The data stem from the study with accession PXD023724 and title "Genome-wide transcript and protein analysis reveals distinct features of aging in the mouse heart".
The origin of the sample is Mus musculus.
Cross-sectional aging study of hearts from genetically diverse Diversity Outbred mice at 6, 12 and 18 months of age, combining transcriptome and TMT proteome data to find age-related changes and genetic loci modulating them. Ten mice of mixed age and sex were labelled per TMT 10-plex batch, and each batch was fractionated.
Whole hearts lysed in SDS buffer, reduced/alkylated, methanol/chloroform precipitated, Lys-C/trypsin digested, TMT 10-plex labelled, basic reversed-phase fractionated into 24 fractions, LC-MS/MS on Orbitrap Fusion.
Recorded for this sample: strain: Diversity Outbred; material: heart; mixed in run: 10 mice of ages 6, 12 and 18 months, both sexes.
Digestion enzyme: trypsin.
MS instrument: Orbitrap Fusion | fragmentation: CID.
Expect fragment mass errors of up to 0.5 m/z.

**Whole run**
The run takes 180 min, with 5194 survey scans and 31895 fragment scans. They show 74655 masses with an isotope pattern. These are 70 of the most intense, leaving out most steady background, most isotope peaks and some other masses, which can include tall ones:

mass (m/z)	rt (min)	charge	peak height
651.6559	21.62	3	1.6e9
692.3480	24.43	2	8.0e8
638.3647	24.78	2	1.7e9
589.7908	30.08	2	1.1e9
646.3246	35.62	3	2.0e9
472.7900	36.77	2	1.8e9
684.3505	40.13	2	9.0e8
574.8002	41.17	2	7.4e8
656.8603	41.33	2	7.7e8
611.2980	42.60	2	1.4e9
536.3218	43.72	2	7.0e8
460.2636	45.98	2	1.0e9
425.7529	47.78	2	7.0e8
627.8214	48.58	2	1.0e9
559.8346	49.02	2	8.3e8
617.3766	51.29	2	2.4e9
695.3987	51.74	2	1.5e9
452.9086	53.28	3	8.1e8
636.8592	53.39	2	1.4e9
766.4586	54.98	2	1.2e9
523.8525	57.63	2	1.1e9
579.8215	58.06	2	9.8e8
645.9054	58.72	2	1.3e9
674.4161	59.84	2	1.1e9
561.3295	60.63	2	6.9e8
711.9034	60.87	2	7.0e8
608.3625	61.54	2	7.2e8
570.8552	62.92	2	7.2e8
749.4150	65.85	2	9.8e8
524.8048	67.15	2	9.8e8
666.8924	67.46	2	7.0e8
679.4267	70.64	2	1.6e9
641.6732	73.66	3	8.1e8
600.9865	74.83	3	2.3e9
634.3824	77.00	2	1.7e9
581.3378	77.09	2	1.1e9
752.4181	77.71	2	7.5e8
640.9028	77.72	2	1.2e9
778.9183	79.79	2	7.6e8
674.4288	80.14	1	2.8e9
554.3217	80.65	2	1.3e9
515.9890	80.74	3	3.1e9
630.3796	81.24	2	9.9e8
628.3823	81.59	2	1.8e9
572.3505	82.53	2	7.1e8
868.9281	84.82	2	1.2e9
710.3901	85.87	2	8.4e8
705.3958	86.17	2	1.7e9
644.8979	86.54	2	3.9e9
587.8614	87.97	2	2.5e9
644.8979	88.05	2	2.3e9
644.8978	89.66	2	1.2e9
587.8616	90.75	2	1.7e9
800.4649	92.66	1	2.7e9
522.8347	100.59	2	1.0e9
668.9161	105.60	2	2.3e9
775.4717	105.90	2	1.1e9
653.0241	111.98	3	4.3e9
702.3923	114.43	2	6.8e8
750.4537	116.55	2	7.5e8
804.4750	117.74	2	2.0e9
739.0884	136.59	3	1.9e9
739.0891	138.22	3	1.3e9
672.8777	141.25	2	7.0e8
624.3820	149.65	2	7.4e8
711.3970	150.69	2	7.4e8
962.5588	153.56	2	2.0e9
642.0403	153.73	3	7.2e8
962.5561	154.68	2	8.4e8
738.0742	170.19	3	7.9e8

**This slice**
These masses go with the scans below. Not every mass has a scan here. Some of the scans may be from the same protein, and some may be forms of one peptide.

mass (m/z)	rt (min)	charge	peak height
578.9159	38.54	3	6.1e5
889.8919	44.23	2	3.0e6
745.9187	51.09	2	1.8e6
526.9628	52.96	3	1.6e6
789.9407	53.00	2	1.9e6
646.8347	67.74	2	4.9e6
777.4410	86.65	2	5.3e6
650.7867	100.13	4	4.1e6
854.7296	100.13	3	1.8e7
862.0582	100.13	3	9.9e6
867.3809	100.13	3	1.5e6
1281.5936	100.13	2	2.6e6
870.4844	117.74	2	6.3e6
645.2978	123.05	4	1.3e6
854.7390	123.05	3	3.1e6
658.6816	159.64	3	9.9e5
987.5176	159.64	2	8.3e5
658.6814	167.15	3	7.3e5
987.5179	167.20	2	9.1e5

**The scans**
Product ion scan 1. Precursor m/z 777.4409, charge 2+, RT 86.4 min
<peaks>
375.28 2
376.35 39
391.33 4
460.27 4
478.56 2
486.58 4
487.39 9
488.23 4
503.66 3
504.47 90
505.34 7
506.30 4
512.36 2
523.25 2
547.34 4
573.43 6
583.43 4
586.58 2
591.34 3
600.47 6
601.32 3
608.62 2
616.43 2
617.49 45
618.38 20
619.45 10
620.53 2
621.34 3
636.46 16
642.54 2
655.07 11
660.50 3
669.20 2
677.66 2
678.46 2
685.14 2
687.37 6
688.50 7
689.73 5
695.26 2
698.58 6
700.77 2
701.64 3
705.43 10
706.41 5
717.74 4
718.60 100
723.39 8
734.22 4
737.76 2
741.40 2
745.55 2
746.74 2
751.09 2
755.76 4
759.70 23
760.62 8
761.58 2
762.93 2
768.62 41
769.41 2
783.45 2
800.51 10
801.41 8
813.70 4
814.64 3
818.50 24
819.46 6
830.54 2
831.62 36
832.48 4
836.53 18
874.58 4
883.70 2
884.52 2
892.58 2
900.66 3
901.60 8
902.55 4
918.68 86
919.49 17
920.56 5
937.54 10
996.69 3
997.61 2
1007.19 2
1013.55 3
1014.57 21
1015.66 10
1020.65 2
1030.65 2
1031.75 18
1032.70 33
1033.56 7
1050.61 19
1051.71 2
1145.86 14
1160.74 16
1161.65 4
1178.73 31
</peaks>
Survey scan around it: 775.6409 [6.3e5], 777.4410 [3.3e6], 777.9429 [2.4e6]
ID: SASYNLSLTLQK(+229.16)
Estimated confidence: 99%
Assigned peaks:
718.60: y4
504.47: y2
918.68: y6
617.49: y3
768.62: precursor-H2O++
376.35: y1
831.62: y5
1032.70: b10-H2O
1178.73: b11
818.50: b8-H2O
1050.61: b10
1031.75: y7
836.53: b8
919.49: y6 M+1
636.46: b6
1160.74: b11-H2O
1145.86: y8
655.07: y9++
705.43: b7-H2O
937.54: b9
487.39: y2-NH3
901.60: y6-NH3
723.39: b7
600.47: y3-NH3
391.33: b4-H2O
902.55: y6-NH3 M+1
813.70: y5-H2O
832.48: y5 M+1
488.23: y2-NH3 M+1
900.66: y6-H2O
523.25: b5
1051.71: b10 M+1

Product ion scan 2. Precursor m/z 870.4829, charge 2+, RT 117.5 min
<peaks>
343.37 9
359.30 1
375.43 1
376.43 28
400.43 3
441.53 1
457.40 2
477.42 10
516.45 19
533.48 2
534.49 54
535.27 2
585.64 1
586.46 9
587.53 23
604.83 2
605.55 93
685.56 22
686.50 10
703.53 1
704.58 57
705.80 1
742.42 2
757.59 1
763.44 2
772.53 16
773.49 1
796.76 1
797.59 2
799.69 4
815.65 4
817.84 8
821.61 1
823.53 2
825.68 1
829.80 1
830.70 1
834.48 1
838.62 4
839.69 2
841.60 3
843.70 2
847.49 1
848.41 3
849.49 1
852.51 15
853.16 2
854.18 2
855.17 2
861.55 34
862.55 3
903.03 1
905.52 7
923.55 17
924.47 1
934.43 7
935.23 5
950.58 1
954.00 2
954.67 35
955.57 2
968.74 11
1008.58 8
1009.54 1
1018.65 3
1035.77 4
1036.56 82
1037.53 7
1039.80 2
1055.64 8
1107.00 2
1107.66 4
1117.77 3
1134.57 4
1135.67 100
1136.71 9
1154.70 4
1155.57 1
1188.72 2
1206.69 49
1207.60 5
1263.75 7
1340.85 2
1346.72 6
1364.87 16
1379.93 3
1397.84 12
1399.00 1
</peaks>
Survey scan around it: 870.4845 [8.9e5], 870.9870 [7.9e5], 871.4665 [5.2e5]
ID: (+229.16)-LGGEVSC(+47.98)LVAGTK(+229.16)
Estimated confidence: 90%
Assigned peaks:
1135.67: b9
605.55: y4
1036.56: b8
704.58: y5
534.49: y3
1206.69: b10
861.55: precursor-H2O++
376.43: y1
587.53: y4-H2O
685.56: b5
516.45: y3-H2O
923.55: b7
1364.87: b12
772.53: b6
1397.84: y12
968.74: y7
477.42: y2
686.50: b5 M+1
586.46: b4
343.37: b1
817.84: y6
1008.58: a8
1055.64: y8
1037.53: b8 M+1
905.52: b7-H2O
1263.75: b11
1346.72: b12-H2O
1207.60: b10 M+1
799.69: y6-H2O
1154.70: y9
1107.66: a9
1018.65: b8-H2O
1117.77: b9-H2O
1379.93: y12-H2O
400.43: b2
457.40: b3
1188.72: b10-H2O
1399.00: y12 M+1
773.49: b6 M+1
924.47: b7 M+1
1155.57: y9 M+1

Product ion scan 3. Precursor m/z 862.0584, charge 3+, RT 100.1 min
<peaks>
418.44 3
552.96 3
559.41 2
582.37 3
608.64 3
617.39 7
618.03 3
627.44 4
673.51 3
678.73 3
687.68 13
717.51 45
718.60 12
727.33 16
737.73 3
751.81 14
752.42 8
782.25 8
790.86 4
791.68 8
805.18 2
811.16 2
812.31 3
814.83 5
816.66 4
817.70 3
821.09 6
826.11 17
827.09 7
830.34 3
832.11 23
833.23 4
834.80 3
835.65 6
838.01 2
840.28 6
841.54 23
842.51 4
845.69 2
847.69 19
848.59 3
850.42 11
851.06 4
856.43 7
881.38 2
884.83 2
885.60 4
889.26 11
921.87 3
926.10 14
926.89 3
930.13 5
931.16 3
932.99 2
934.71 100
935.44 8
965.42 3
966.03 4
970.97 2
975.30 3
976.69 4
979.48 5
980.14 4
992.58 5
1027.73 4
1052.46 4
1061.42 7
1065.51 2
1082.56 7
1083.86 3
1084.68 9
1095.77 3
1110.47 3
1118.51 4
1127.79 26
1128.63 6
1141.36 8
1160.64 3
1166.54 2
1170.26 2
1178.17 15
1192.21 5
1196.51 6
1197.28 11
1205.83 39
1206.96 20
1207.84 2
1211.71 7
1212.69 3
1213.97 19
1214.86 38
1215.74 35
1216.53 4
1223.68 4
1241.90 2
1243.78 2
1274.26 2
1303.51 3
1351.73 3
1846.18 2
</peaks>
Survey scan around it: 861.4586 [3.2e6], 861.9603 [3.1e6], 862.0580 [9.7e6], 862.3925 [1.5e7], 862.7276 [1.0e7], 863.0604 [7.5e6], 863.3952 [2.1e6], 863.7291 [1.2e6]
ID: (+229.16)-TSLADVC(+57.02)FVEEQNNVYC(+57.02)ER, carrying a sodium ion in place of a proton (+21.982 Da) at an undetermined site
Estimated confidence: 90%
Assigned peaks:
934.71: y14++
717.51: b5
1205.83: b18++
1127.79: y18++
751.81: b11++
687.68: b10++
718.60: b5 M+1
1141.36: b17++
1082.56: y8
840.28: y6
979.48: b15++
930.13: b14++
627.44: y4
976.69: b7
418.44: b2
884.83: y13++

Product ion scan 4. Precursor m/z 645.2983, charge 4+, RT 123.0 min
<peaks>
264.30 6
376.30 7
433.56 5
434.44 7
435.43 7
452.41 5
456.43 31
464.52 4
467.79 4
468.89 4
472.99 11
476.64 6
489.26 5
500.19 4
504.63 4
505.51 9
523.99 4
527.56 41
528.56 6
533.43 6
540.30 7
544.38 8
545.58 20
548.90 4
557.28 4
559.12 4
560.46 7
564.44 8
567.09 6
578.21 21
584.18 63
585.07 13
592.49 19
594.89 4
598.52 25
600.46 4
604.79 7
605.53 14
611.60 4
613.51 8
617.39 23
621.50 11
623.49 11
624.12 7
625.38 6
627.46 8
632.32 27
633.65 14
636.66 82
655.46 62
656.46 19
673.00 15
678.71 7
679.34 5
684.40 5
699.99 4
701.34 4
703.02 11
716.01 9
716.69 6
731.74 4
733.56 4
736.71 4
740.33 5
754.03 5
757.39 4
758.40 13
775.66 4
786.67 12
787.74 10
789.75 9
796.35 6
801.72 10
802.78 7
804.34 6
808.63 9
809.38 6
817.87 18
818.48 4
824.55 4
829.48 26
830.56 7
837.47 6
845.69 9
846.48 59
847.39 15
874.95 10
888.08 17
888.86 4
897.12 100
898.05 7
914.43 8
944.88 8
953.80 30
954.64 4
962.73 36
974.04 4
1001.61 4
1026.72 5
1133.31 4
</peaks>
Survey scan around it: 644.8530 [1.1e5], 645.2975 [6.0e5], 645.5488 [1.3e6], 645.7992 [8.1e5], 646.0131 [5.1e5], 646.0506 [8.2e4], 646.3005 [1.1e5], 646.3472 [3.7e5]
ID: no reliable match

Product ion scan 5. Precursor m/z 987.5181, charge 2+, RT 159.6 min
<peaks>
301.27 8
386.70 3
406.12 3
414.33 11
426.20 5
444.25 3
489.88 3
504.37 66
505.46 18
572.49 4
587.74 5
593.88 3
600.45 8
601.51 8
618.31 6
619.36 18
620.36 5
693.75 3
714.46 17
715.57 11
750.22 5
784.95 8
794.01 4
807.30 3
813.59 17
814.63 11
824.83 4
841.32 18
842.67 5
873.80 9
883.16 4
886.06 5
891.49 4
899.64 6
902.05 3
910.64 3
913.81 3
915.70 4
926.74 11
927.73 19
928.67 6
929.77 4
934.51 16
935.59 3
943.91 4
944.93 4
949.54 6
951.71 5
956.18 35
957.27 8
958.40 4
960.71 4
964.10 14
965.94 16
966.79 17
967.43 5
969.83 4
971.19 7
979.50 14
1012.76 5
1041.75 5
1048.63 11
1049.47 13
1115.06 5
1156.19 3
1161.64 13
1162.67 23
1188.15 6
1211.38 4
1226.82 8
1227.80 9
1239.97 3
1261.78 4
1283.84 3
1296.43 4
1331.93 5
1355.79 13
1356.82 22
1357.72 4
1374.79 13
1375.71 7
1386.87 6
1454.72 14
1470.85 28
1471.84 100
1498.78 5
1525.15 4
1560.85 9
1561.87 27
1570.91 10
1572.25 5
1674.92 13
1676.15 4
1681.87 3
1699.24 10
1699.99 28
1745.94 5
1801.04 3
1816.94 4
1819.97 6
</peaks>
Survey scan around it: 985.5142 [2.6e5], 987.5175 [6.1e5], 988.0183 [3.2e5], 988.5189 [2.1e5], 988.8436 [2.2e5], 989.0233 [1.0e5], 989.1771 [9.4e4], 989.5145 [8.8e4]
ID: (+229.16)-AIWNVINWEN(+0.98)VTER
Estimated confidence: 90%
Close rivals: (+229.16)-AIWNVIN(+0.98)WENVTER, probability 5%
Same sequence; the site is what is uncertain.
Assigned peaks (top candidate):
504.37: y4
1470.85: b10
1356.82: y11-H2O
505.46: y4 M+1
619.36: y5
813.59: b5
714.46: b4
934.51: y7
1355.79: b9
1374.79: y11
1161.64: y9
414.33: b2
814.63: b5 M+1
926.74: b6
1048.63: y8
1560.85: y12
1226.82: b8
301.27: b1
600.45: b3
1375.71: y11 M+1
1012.76: a7
620.36: y5 M+1
572.49: a3
935.59: y7 M+1

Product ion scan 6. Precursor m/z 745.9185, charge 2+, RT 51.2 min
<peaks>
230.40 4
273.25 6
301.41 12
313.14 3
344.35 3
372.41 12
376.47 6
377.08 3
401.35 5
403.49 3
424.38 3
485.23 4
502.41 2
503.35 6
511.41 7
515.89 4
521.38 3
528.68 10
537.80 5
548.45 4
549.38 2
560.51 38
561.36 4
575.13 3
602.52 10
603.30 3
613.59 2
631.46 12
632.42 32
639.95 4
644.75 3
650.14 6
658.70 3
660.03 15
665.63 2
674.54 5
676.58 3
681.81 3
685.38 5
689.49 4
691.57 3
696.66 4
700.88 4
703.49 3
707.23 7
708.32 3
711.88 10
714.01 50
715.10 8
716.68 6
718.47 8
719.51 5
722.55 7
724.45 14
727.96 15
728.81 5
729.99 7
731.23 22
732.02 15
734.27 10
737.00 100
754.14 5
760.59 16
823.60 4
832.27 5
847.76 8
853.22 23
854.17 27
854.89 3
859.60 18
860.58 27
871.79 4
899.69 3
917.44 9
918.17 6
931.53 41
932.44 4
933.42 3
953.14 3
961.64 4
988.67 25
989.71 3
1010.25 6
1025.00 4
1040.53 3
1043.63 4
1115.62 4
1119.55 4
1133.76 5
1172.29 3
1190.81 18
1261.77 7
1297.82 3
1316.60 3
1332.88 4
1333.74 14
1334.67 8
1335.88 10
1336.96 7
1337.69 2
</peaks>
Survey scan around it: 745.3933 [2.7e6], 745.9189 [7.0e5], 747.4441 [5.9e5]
ID: (+229.16)-AAMEVEAPSK(+229.16)
Estimated confidence: 99%
Assigned peaks:
737.00: precursor-H2O++
931.53: b7
560.51: y3
632.42: b4
860.58: b6
988.67: y7
1190.81: y9
859.60: y6
760.59: y5
631.46: y4
301.41: b1
372.41: b2
503.35: b3
273.25: a1
376.47: y1
561.36: y3 M+1
1115.62: b9
932.44: b7 M+1
344.35: a2
703.49: a5
989.71: y7 M+1
613.59: y4-H2O

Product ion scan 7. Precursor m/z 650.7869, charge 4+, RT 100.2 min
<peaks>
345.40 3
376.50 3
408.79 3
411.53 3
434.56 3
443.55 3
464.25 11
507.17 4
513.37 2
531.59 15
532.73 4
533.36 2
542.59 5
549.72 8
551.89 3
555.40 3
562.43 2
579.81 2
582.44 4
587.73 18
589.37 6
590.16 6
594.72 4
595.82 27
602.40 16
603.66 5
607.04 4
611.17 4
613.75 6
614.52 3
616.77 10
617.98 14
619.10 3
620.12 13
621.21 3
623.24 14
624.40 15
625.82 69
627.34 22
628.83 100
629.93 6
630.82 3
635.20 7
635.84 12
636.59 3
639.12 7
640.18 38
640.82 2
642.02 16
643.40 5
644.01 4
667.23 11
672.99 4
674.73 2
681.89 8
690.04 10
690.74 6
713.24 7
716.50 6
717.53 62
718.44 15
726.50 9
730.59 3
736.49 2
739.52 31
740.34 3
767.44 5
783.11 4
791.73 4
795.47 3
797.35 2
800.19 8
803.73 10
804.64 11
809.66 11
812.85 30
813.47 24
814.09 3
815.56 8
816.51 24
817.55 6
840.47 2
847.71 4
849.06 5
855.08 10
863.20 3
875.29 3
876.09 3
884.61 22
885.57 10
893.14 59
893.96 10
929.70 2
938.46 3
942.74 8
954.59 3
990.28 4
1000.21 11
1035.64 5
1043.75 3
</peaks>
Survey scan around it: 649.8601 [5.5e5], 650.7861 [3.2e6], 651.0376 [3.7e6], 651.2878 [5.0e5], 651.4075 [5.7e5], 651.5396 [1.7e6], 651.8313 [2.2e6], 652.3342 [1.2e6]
Compared with scan 3, this peptide measures about 15.97 Da heavier. Shared peaks include that scan's b5, y4 and y6. Shifted by that mass, divided by the ion's charge: that scan's y13++ to 893.14, y14++ to 942.74.
ID: (+229.16)-TSLADVC(+57.02)FVEEQNNVYC(+57.02)ER and a calcium ion in place of two protons (+37.947 Da), position not fixed by the fragments
Estimated confidence: 90%
Assigned peaks:
717.53: b5
893.14: y13++
739.52: y11++
812.85: y12++
816.51: b6
627.34: y4
602.40: b4
718.44: b5 M+1
464.25: y3
1000.21: y15++
690.04: y10++
726.50: y5
942.74: y14++
817.55: b6 M+1
513.37: b3-H2O
840.47: y6

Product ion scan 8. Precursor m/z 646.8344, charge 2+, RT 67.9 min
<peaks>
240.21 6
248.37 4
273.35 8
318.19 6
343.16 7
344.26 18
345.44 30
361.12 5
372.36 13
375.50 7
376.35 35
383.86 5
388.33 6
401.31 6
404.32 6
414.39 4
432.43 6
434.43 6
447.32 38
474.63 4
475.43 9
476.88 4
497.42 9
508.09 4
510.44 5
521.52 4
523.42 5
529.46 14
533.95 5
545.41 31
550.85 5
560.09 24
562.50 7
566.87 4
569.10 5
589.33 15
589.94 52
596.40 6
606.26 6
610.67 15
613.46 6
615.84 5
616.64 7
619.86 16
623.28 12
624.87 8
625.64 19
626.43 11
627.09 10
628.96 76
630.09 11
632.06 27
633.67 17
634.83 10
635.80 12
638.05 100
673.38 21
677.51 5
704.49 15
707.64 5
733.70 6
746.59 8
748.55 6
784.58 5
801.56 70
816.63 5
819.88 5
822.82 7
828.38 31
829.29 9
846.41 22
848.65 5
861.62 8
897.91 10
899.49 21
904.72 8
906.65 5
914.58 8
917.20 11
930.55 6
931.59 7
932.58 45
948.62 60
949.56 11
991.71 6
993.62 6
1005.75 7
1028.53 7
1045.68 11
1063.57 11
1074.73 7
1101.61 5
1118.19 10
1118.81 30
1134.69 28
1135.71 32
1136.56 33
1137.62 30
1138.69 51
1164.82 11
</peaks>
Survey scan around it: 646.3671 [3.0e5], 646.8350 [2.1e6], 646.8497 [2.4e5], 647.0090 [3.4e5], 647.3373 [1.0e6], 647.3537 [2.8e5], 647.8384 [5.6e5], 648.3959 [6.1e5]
ID: (+229.16)-DSLQQMWR
Estimated confidence: 99%
Assigned peaks:
638.05: precursor-H2O++
801.56: b5
948.62: y7
932.58: b6
545.41: b3
345.44: b1
1118.81: b7
673.38: b4
344.26: y2-NH3
949.56: y7 M+1
914.58: b6-H2O
861.62: y6
931.59: y7-NH3
432.43: b2
404.32: a2
748.55: y5
930.55: y7-H2O
1101.61: b7-NH3
784.58: b5-NH3
414.39: b2-H2O

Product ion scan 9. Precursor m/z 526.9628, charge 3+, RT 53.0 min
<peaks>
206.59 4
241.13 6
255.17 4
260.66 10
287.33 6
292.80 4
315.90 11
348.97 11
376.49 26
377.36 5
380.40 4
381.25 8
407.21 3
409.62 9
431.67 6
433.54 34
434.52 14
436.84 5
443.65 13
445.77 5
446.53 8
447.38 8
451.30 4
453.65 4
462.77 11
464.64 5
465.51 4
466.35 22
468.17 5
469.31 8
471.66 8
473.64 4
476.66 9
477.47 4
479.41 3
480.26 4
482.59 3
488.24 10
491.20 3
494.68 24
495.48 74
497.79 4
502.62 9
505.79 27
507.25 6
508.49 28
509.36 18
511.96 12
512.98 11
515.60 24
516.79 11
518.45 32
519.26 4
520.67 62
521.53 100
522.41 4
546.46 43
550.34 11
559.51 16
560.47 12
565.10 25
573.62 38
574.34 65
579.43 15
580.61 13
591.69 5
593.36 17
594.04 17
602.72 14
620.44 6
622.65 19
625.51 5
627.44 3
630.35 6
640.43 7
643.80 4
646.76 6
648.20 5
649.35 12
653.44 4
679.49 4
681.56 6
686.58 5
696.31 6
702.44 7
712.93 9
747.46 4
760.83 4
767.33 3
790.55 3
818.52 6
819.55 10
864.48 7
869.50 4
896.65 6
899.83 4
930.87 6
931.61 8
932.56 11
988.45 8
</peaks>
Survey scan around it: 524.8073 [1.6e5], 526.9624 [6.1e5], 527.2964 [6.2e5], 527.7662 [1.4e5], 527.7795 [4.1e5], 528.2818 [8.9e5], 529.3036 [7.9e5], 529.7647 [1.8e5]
ID: (+229.16)-ESSLDGLGASGK(+229.16)
Estimated confidence: 99%
Assigned peaks:
520.67: y3
573.62: y4-H2O or b10++
433.54: y2
376.49: y1
565.10: b10-H2O++
466.35: b7++
434.52: y2 M+1
446.53: b2
931.61: b7
377.36: y1 M+1
591.69: y4

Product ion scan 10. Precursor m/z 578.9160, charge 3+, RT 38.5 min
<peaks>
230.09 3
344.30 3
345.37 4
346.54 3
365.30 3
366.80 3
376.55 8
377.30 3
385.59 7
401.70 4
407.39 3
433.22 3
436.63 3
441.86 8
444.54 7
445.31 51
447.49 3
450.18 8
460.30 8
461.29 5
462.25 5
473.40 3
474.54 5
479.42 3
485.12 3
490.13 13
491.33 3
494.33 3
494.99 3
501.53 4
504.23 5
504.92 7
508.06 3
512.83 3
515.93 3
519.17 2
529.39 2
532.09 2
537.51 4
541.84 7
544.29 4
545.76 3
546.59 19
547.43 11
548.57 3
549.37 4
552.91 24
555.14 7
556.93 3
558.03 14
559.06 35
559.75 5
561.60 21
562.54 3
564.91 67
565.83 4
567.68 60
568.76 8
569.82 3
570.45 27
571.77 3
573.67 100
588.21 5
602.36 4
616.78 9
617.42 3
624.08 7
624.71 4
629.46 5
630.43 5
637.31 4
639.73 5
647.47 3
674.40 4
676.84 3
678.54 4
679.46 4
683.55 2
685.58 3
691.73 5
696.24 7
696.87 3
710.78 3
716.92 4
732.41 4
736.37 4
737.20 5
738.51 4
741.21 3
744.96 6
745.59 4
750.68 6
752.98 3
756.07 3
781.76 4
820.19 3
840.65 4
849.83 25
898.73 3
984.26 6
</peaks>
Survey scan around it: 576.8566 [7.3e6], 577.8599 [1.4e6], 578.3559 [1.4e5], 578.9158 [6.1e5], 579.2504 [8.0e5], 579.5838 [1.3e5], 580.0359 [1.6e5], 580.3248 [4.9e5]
ID: no reliable match

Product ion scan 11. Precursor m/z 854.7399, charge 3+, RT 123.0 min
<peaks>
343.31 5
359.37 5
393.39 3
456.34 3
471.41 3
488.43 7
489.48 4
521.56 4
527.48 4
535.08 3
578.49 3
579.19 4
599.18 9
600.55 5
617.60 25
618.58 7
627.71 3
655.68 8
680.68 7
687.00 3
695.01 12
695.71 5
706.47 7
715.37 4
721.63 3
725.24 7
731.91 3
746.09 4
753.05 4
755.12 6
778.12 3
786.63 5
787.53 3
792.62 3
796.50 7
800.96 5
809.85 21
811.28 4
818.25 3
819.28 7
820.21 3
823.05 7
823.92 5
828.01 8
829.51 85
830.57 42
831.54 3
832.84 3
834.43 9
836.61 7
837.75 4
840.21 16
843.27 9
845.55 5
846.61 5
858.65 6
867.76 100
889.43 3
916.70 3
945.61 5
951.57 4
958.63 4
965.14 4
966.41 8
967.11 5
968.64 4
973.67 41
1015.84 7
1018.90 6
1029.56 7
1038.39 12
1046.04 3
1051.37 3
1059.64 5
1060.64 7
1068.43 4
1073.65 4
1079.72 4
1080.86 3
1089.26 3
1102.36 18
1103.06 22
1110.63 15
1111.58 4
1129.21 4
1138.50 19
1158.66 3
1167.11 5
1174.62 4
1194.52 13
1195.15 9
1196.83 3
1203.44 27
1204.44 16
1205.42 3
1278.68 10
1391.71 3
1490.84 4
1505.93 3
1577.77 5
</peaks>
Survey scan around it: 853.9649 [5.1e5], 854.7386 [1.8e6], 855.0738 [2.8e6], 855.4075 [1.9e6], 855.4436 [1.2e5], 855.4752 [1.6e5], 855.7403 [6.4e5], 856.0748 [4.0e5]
ID: (+229.16)-ILAQMTGTEYMQDPDEEALR and a sodium ion in place of a proton (+21.982 Da), position not fixed by the fragments
Estimated confidence: 90%
Assigned peaks:
867.76: b13++
829.51: y7
830.57: y7 M+1
973.67: b15++
1203.44: y10
617.60: y5
809.85: y13++ or b12++
1138.50: b18++
1204.44: y10 M+1
1110.63: y19++
1194.52: b19++
1038.39: b16++
599.18: b9++
655.68: b4
618.58: y5 M+1
488.43: y4
343.31: b1
359.37: y3
786.63: b5
1490.84: b11
527.48: b3
1196.83: b9
456.34: b2

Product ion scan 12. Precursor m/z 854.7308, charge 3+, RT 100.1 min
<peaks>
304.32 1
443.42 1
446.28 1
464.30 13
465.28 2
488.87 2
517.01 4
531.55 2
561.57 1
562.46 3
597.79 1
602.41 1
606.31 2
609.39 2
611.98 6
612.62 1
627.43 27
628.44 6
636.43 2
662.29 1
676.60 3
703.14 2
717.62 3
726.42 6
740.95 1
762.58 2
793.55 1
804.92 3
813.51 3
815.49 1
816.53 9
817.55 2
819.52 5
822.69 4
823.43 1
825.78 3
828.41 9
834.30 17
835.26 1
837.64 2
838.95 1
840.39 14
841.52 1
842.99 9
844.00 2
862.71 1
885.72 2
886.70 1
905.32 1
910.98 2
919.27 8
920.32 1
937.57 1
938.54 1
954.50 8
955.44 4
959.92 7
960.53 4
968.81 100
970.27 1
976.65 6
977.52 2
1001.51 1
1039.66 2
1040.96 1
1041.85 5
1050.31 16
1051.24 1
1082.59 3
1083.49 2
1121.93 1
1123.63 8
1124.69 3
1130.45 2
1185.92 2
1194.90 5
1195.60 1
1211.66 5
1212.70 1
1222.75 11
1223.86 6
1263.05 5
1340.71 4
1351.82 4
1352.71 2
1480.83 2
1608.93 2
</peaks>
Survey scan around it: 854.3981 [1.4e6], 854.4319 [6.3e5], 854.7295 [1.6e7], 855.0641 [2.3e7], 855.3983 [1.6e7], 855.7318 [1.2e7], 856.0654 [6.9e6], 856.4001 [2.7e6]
Compared with scan 3, this peptide measures about 21.98 Da lighter. The peaks in common include that scan's b5, b7, y4, y6 and y8. Shifted by that mass, divided by the ion's charge: scan 3's b10++ to 676.60, b14++ to 919.27, b15++ to 968.81.
ID: (+229.16)-TSLADVC(+57.02)FVEEQNNVYC(+57.02)ER
Estimated confidence: 99%
Assigned peaks:
968.81: b15++
627.43: y4
1050.31: b16++
840.39: y6
464.30: y3
1222.75: b9
816.53: b6
1123.63: b8
919.27: b14++
954.50: y7
1223.86: b9 M+1
976.65: b7
628.44: y4 M+1
611.98: b9++
726.42: y5
1211.66: y9
955.44: y7 M+1
1351.82: b10
1340.71: y10
1082.59: y8
717.62: b5
1124.69: b8 M+1
676.60: b10++
804.92: b12++
1352.71: b10 M+1
1083.49: y8 M+1
1608.93: b12
465.28: y3 M+1
817.55: b6 M+1
1480.83: b11
977.52: b7 M+1
841.52: y6 M+1
1212.70: y9 M+1

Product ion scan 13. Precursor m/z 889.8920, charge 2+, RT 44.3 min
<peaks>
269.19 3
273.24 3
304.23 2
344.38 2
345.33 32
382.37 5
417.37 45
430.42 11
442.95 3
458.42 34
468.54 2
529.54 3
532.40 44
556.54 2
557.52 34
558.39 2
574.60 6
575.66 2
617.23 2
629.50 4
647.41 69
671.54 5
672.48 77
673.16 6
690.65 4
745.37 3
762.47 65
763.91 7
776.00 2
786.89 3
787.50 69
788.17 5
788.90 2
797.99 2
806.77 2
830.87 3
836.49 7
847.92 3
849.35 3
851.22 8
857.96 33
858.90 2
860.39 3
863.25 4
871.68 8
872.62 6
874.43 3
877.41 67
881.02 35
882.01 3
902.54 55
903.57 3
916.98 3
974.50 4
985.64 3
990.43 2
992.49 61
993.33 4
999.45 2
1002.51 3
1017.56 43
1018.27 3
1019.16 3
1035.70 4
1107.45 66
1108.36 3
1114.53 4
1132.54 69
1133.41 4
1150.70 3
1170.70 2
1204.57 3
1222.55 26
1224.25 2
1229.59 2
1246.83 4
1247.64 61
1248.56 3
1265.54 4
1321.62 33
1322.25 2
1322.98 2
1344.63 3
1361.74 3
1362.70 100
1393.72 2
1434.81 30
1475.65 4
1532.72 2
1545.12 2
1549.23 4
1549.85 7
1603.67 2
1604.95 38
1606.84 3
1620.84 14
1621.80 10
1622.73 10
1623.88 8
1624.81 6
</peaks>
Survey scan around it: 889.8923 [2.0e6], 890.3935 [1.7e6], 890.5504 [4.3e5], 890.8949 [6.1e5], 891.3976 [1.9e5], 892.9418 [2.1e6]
ID: (+229.16)-DIVDDDDDDDLER
Estimated confidence: 99%
Assigned peaks:
1362.70: b10
672.48: b4
1132.54: b8
647.41: y5
787.50: b5
877.41: y7
1107.45: y9
762.47: y6
1247.64: b9
992.49: y8
902.54: b6
417.37: y3
532.40: y4
1017.56: b7
881.02: precursor-H2O++
557.52: b3
458.42: b2
1321.62: y11
345.33: b1
1434.81: y12
1222.55: y10
430.42: a2
629.50: y5-H2O
993.33: y8 M+1
1475.65: b11
974.50: y8-H2O
1133.41: b8 M+1
1114.53: b8-H2O
1248.56: b9 M+1
860.39: y7-NH3
1204.57: y10-H2O
529.54: a3
903.57: b6 M+1
1344.63: b10-H2O
745.37: y6-NH3
1108.36: y9 M+1
304.23: y2
558.39: b3 M+1
1229.59: b9-H2O

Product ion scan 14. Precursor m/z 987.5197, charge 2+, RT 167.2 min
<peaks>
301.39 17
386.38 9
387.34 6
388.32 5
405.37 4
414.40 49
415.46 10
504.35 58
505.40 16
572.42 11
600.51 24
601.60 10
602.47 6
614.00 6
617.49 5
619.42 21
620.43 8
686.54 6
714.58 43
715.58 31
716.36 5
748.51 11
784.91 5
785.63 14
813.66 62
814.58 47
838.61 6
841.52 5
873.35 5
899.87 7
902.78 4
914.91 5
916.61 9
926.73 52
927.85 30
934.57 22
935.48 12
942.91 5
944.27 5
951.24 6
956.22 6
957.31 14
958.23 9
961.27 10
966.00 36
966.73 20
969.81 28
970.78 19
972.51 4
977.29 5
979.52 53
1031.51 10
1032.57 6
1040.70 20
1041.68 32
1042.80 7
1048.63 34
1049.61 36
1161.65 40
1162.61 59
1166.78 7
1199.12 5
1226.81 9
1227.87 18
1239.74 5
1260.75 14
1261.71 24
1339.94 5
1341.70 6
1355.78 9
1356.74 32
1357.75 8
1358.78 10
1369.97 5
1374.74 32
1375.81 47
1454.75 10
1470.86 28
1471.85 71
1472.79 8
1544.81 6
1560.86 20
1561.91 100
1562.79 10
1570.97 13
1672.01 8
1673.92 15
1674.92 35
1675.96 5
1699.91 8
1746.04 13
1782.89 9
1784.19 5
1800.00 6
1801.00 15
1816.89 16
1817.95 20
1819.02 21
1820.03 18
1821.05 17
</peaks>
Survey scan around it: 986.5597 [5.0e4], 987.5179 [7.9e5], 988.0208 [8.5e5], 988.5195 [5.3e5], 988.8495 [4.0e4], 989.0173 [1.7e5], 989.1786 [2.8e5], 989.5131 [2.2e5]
The same precursor as scan 5, but 8 min later. Shared peaks include that scan's b10, y4, y5, y7, y8, y9, y11 and y12.
ID: (+229.16)-AIWNVINWEN(+0.98)VTER
Estimated confidence: 99%
Assigned peaks:
813.66: b5
504.35: y4
926.73: b6
414.40: b2
714.58: b4
1161.65: y9
1048.63: y8
1374.74: y11
927.85: b6 M+1
1470.86: b10
600.51: b3
934.57: y7
619.42: y5
1560.86: y12
1040.70: b7
301.39: b1
505.40: y4 M+1
1673.92: y13
1260.75: y10
785.63: a5
935.48: y7 M+1
572.42: a3 or y9-H2O++
748.51: y6
601.60: b3 M+1
415.46: b2 M+1
1031.51: y8-NH3
1355.78: b9
386.38: a2
916.61: y7-H2O
1226.81: b8
620.43: y5 M+1
1032.57: y8-NH3 M+1
686.54: a4
1800.00: b13
405.37: y3

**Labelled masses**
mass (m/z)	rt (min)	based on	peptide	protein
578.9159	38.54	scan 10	unknown	-
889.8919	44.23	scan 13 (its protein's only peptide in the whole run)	(+229.16)-DIVDDDDDDDLER	Vipas39 (rests on one peptide)
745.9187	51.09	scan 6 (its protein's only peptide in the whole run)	(+229.16)-AAMEVEAPSK(+229.16)	Uncharacterized protein C11orf98 homolog (Q9D937) (rests on one peptide)
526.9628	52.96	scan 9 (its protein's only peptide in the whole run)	(+229.16)-ESSLDGLGASGK(+229.16)	Ppp1r13l (rests on one peptide)
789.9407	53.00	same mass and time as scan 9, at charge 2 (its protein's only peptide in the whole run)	(+229.16)-ESSLDGLGASGK(+229.16)	Ppp1r13l (rests on one peptide)
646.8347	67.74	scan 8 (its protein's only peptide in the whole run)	(+229.16)-DSLQQMWR	Tmem177 (rests on one peptide)
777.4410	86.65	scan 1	SASYNLSLTLQK(+229.16)	Ldb3
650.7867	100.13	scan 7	(+229.16)-TSLADVC(+57.02)FVEEQNNVYC(+57.02)ER + a calcium ion in place of two protons (+37.947 Da) (site open)	Ldb3
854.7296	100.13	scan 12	(+229.16)-TSLADVC(+57.02)FVEEQNNVYC(+57.02)ER	Ldb3
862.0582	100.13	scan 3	(+229.16)-TSLADVC(+57.02)FVEEQNNVYC(+57.02)ER + a sodium ion in place of a proton (+21.982 Da) (site open)	Ldb3
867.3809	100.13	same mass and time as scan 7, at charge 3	(+229.16)-TSLADVC(+57.02)FVEEQNNVYC(+57.02)ER with a calcium ion in place of two protons (+37.947 Da); the site is not settled	Ldb3
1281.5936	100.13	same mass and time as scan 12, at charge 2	(+229.16)-TSLADVC(+57.02)FVEEQNNVYC(+57.02)ER	Ldb3
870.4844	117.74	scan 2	(+229.16)-LGGEVSC(+47.98)LVAGTK(+229.16)	Etfa
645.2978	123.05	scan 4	unknown	-
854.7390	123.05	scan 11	(+229.16)-ILAQMTGTEYMQDPDEEALR + a sodium ion in place of a proton (+21.982 Da) (site open)	Ldb3
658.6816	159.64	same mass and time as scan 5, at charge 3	(+229.16)-AIWNVINWEN(+0.98)VTER (site uncertain)	Sod2
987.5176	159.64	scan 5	(+229.16)-AIWNVINWEN(+0.98)VTER (site uncertain)	Sod2
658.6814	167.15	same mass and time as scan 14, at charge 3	(+229.16)-AIWNVINWEN(+0.98)VTER	Sod2
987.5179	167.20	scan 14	(+229.16)-AIWNVINWEN(+0.98)VTER	Sod2

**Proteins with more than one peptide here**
- Scans 1, 3, 7, 11 and 12: 3 peptides of LIM domain-binding protein 3 (Ldb3, Q9JKS4). These scans cover residues 71-82, 274-293 and 578-596 of its 723 residues.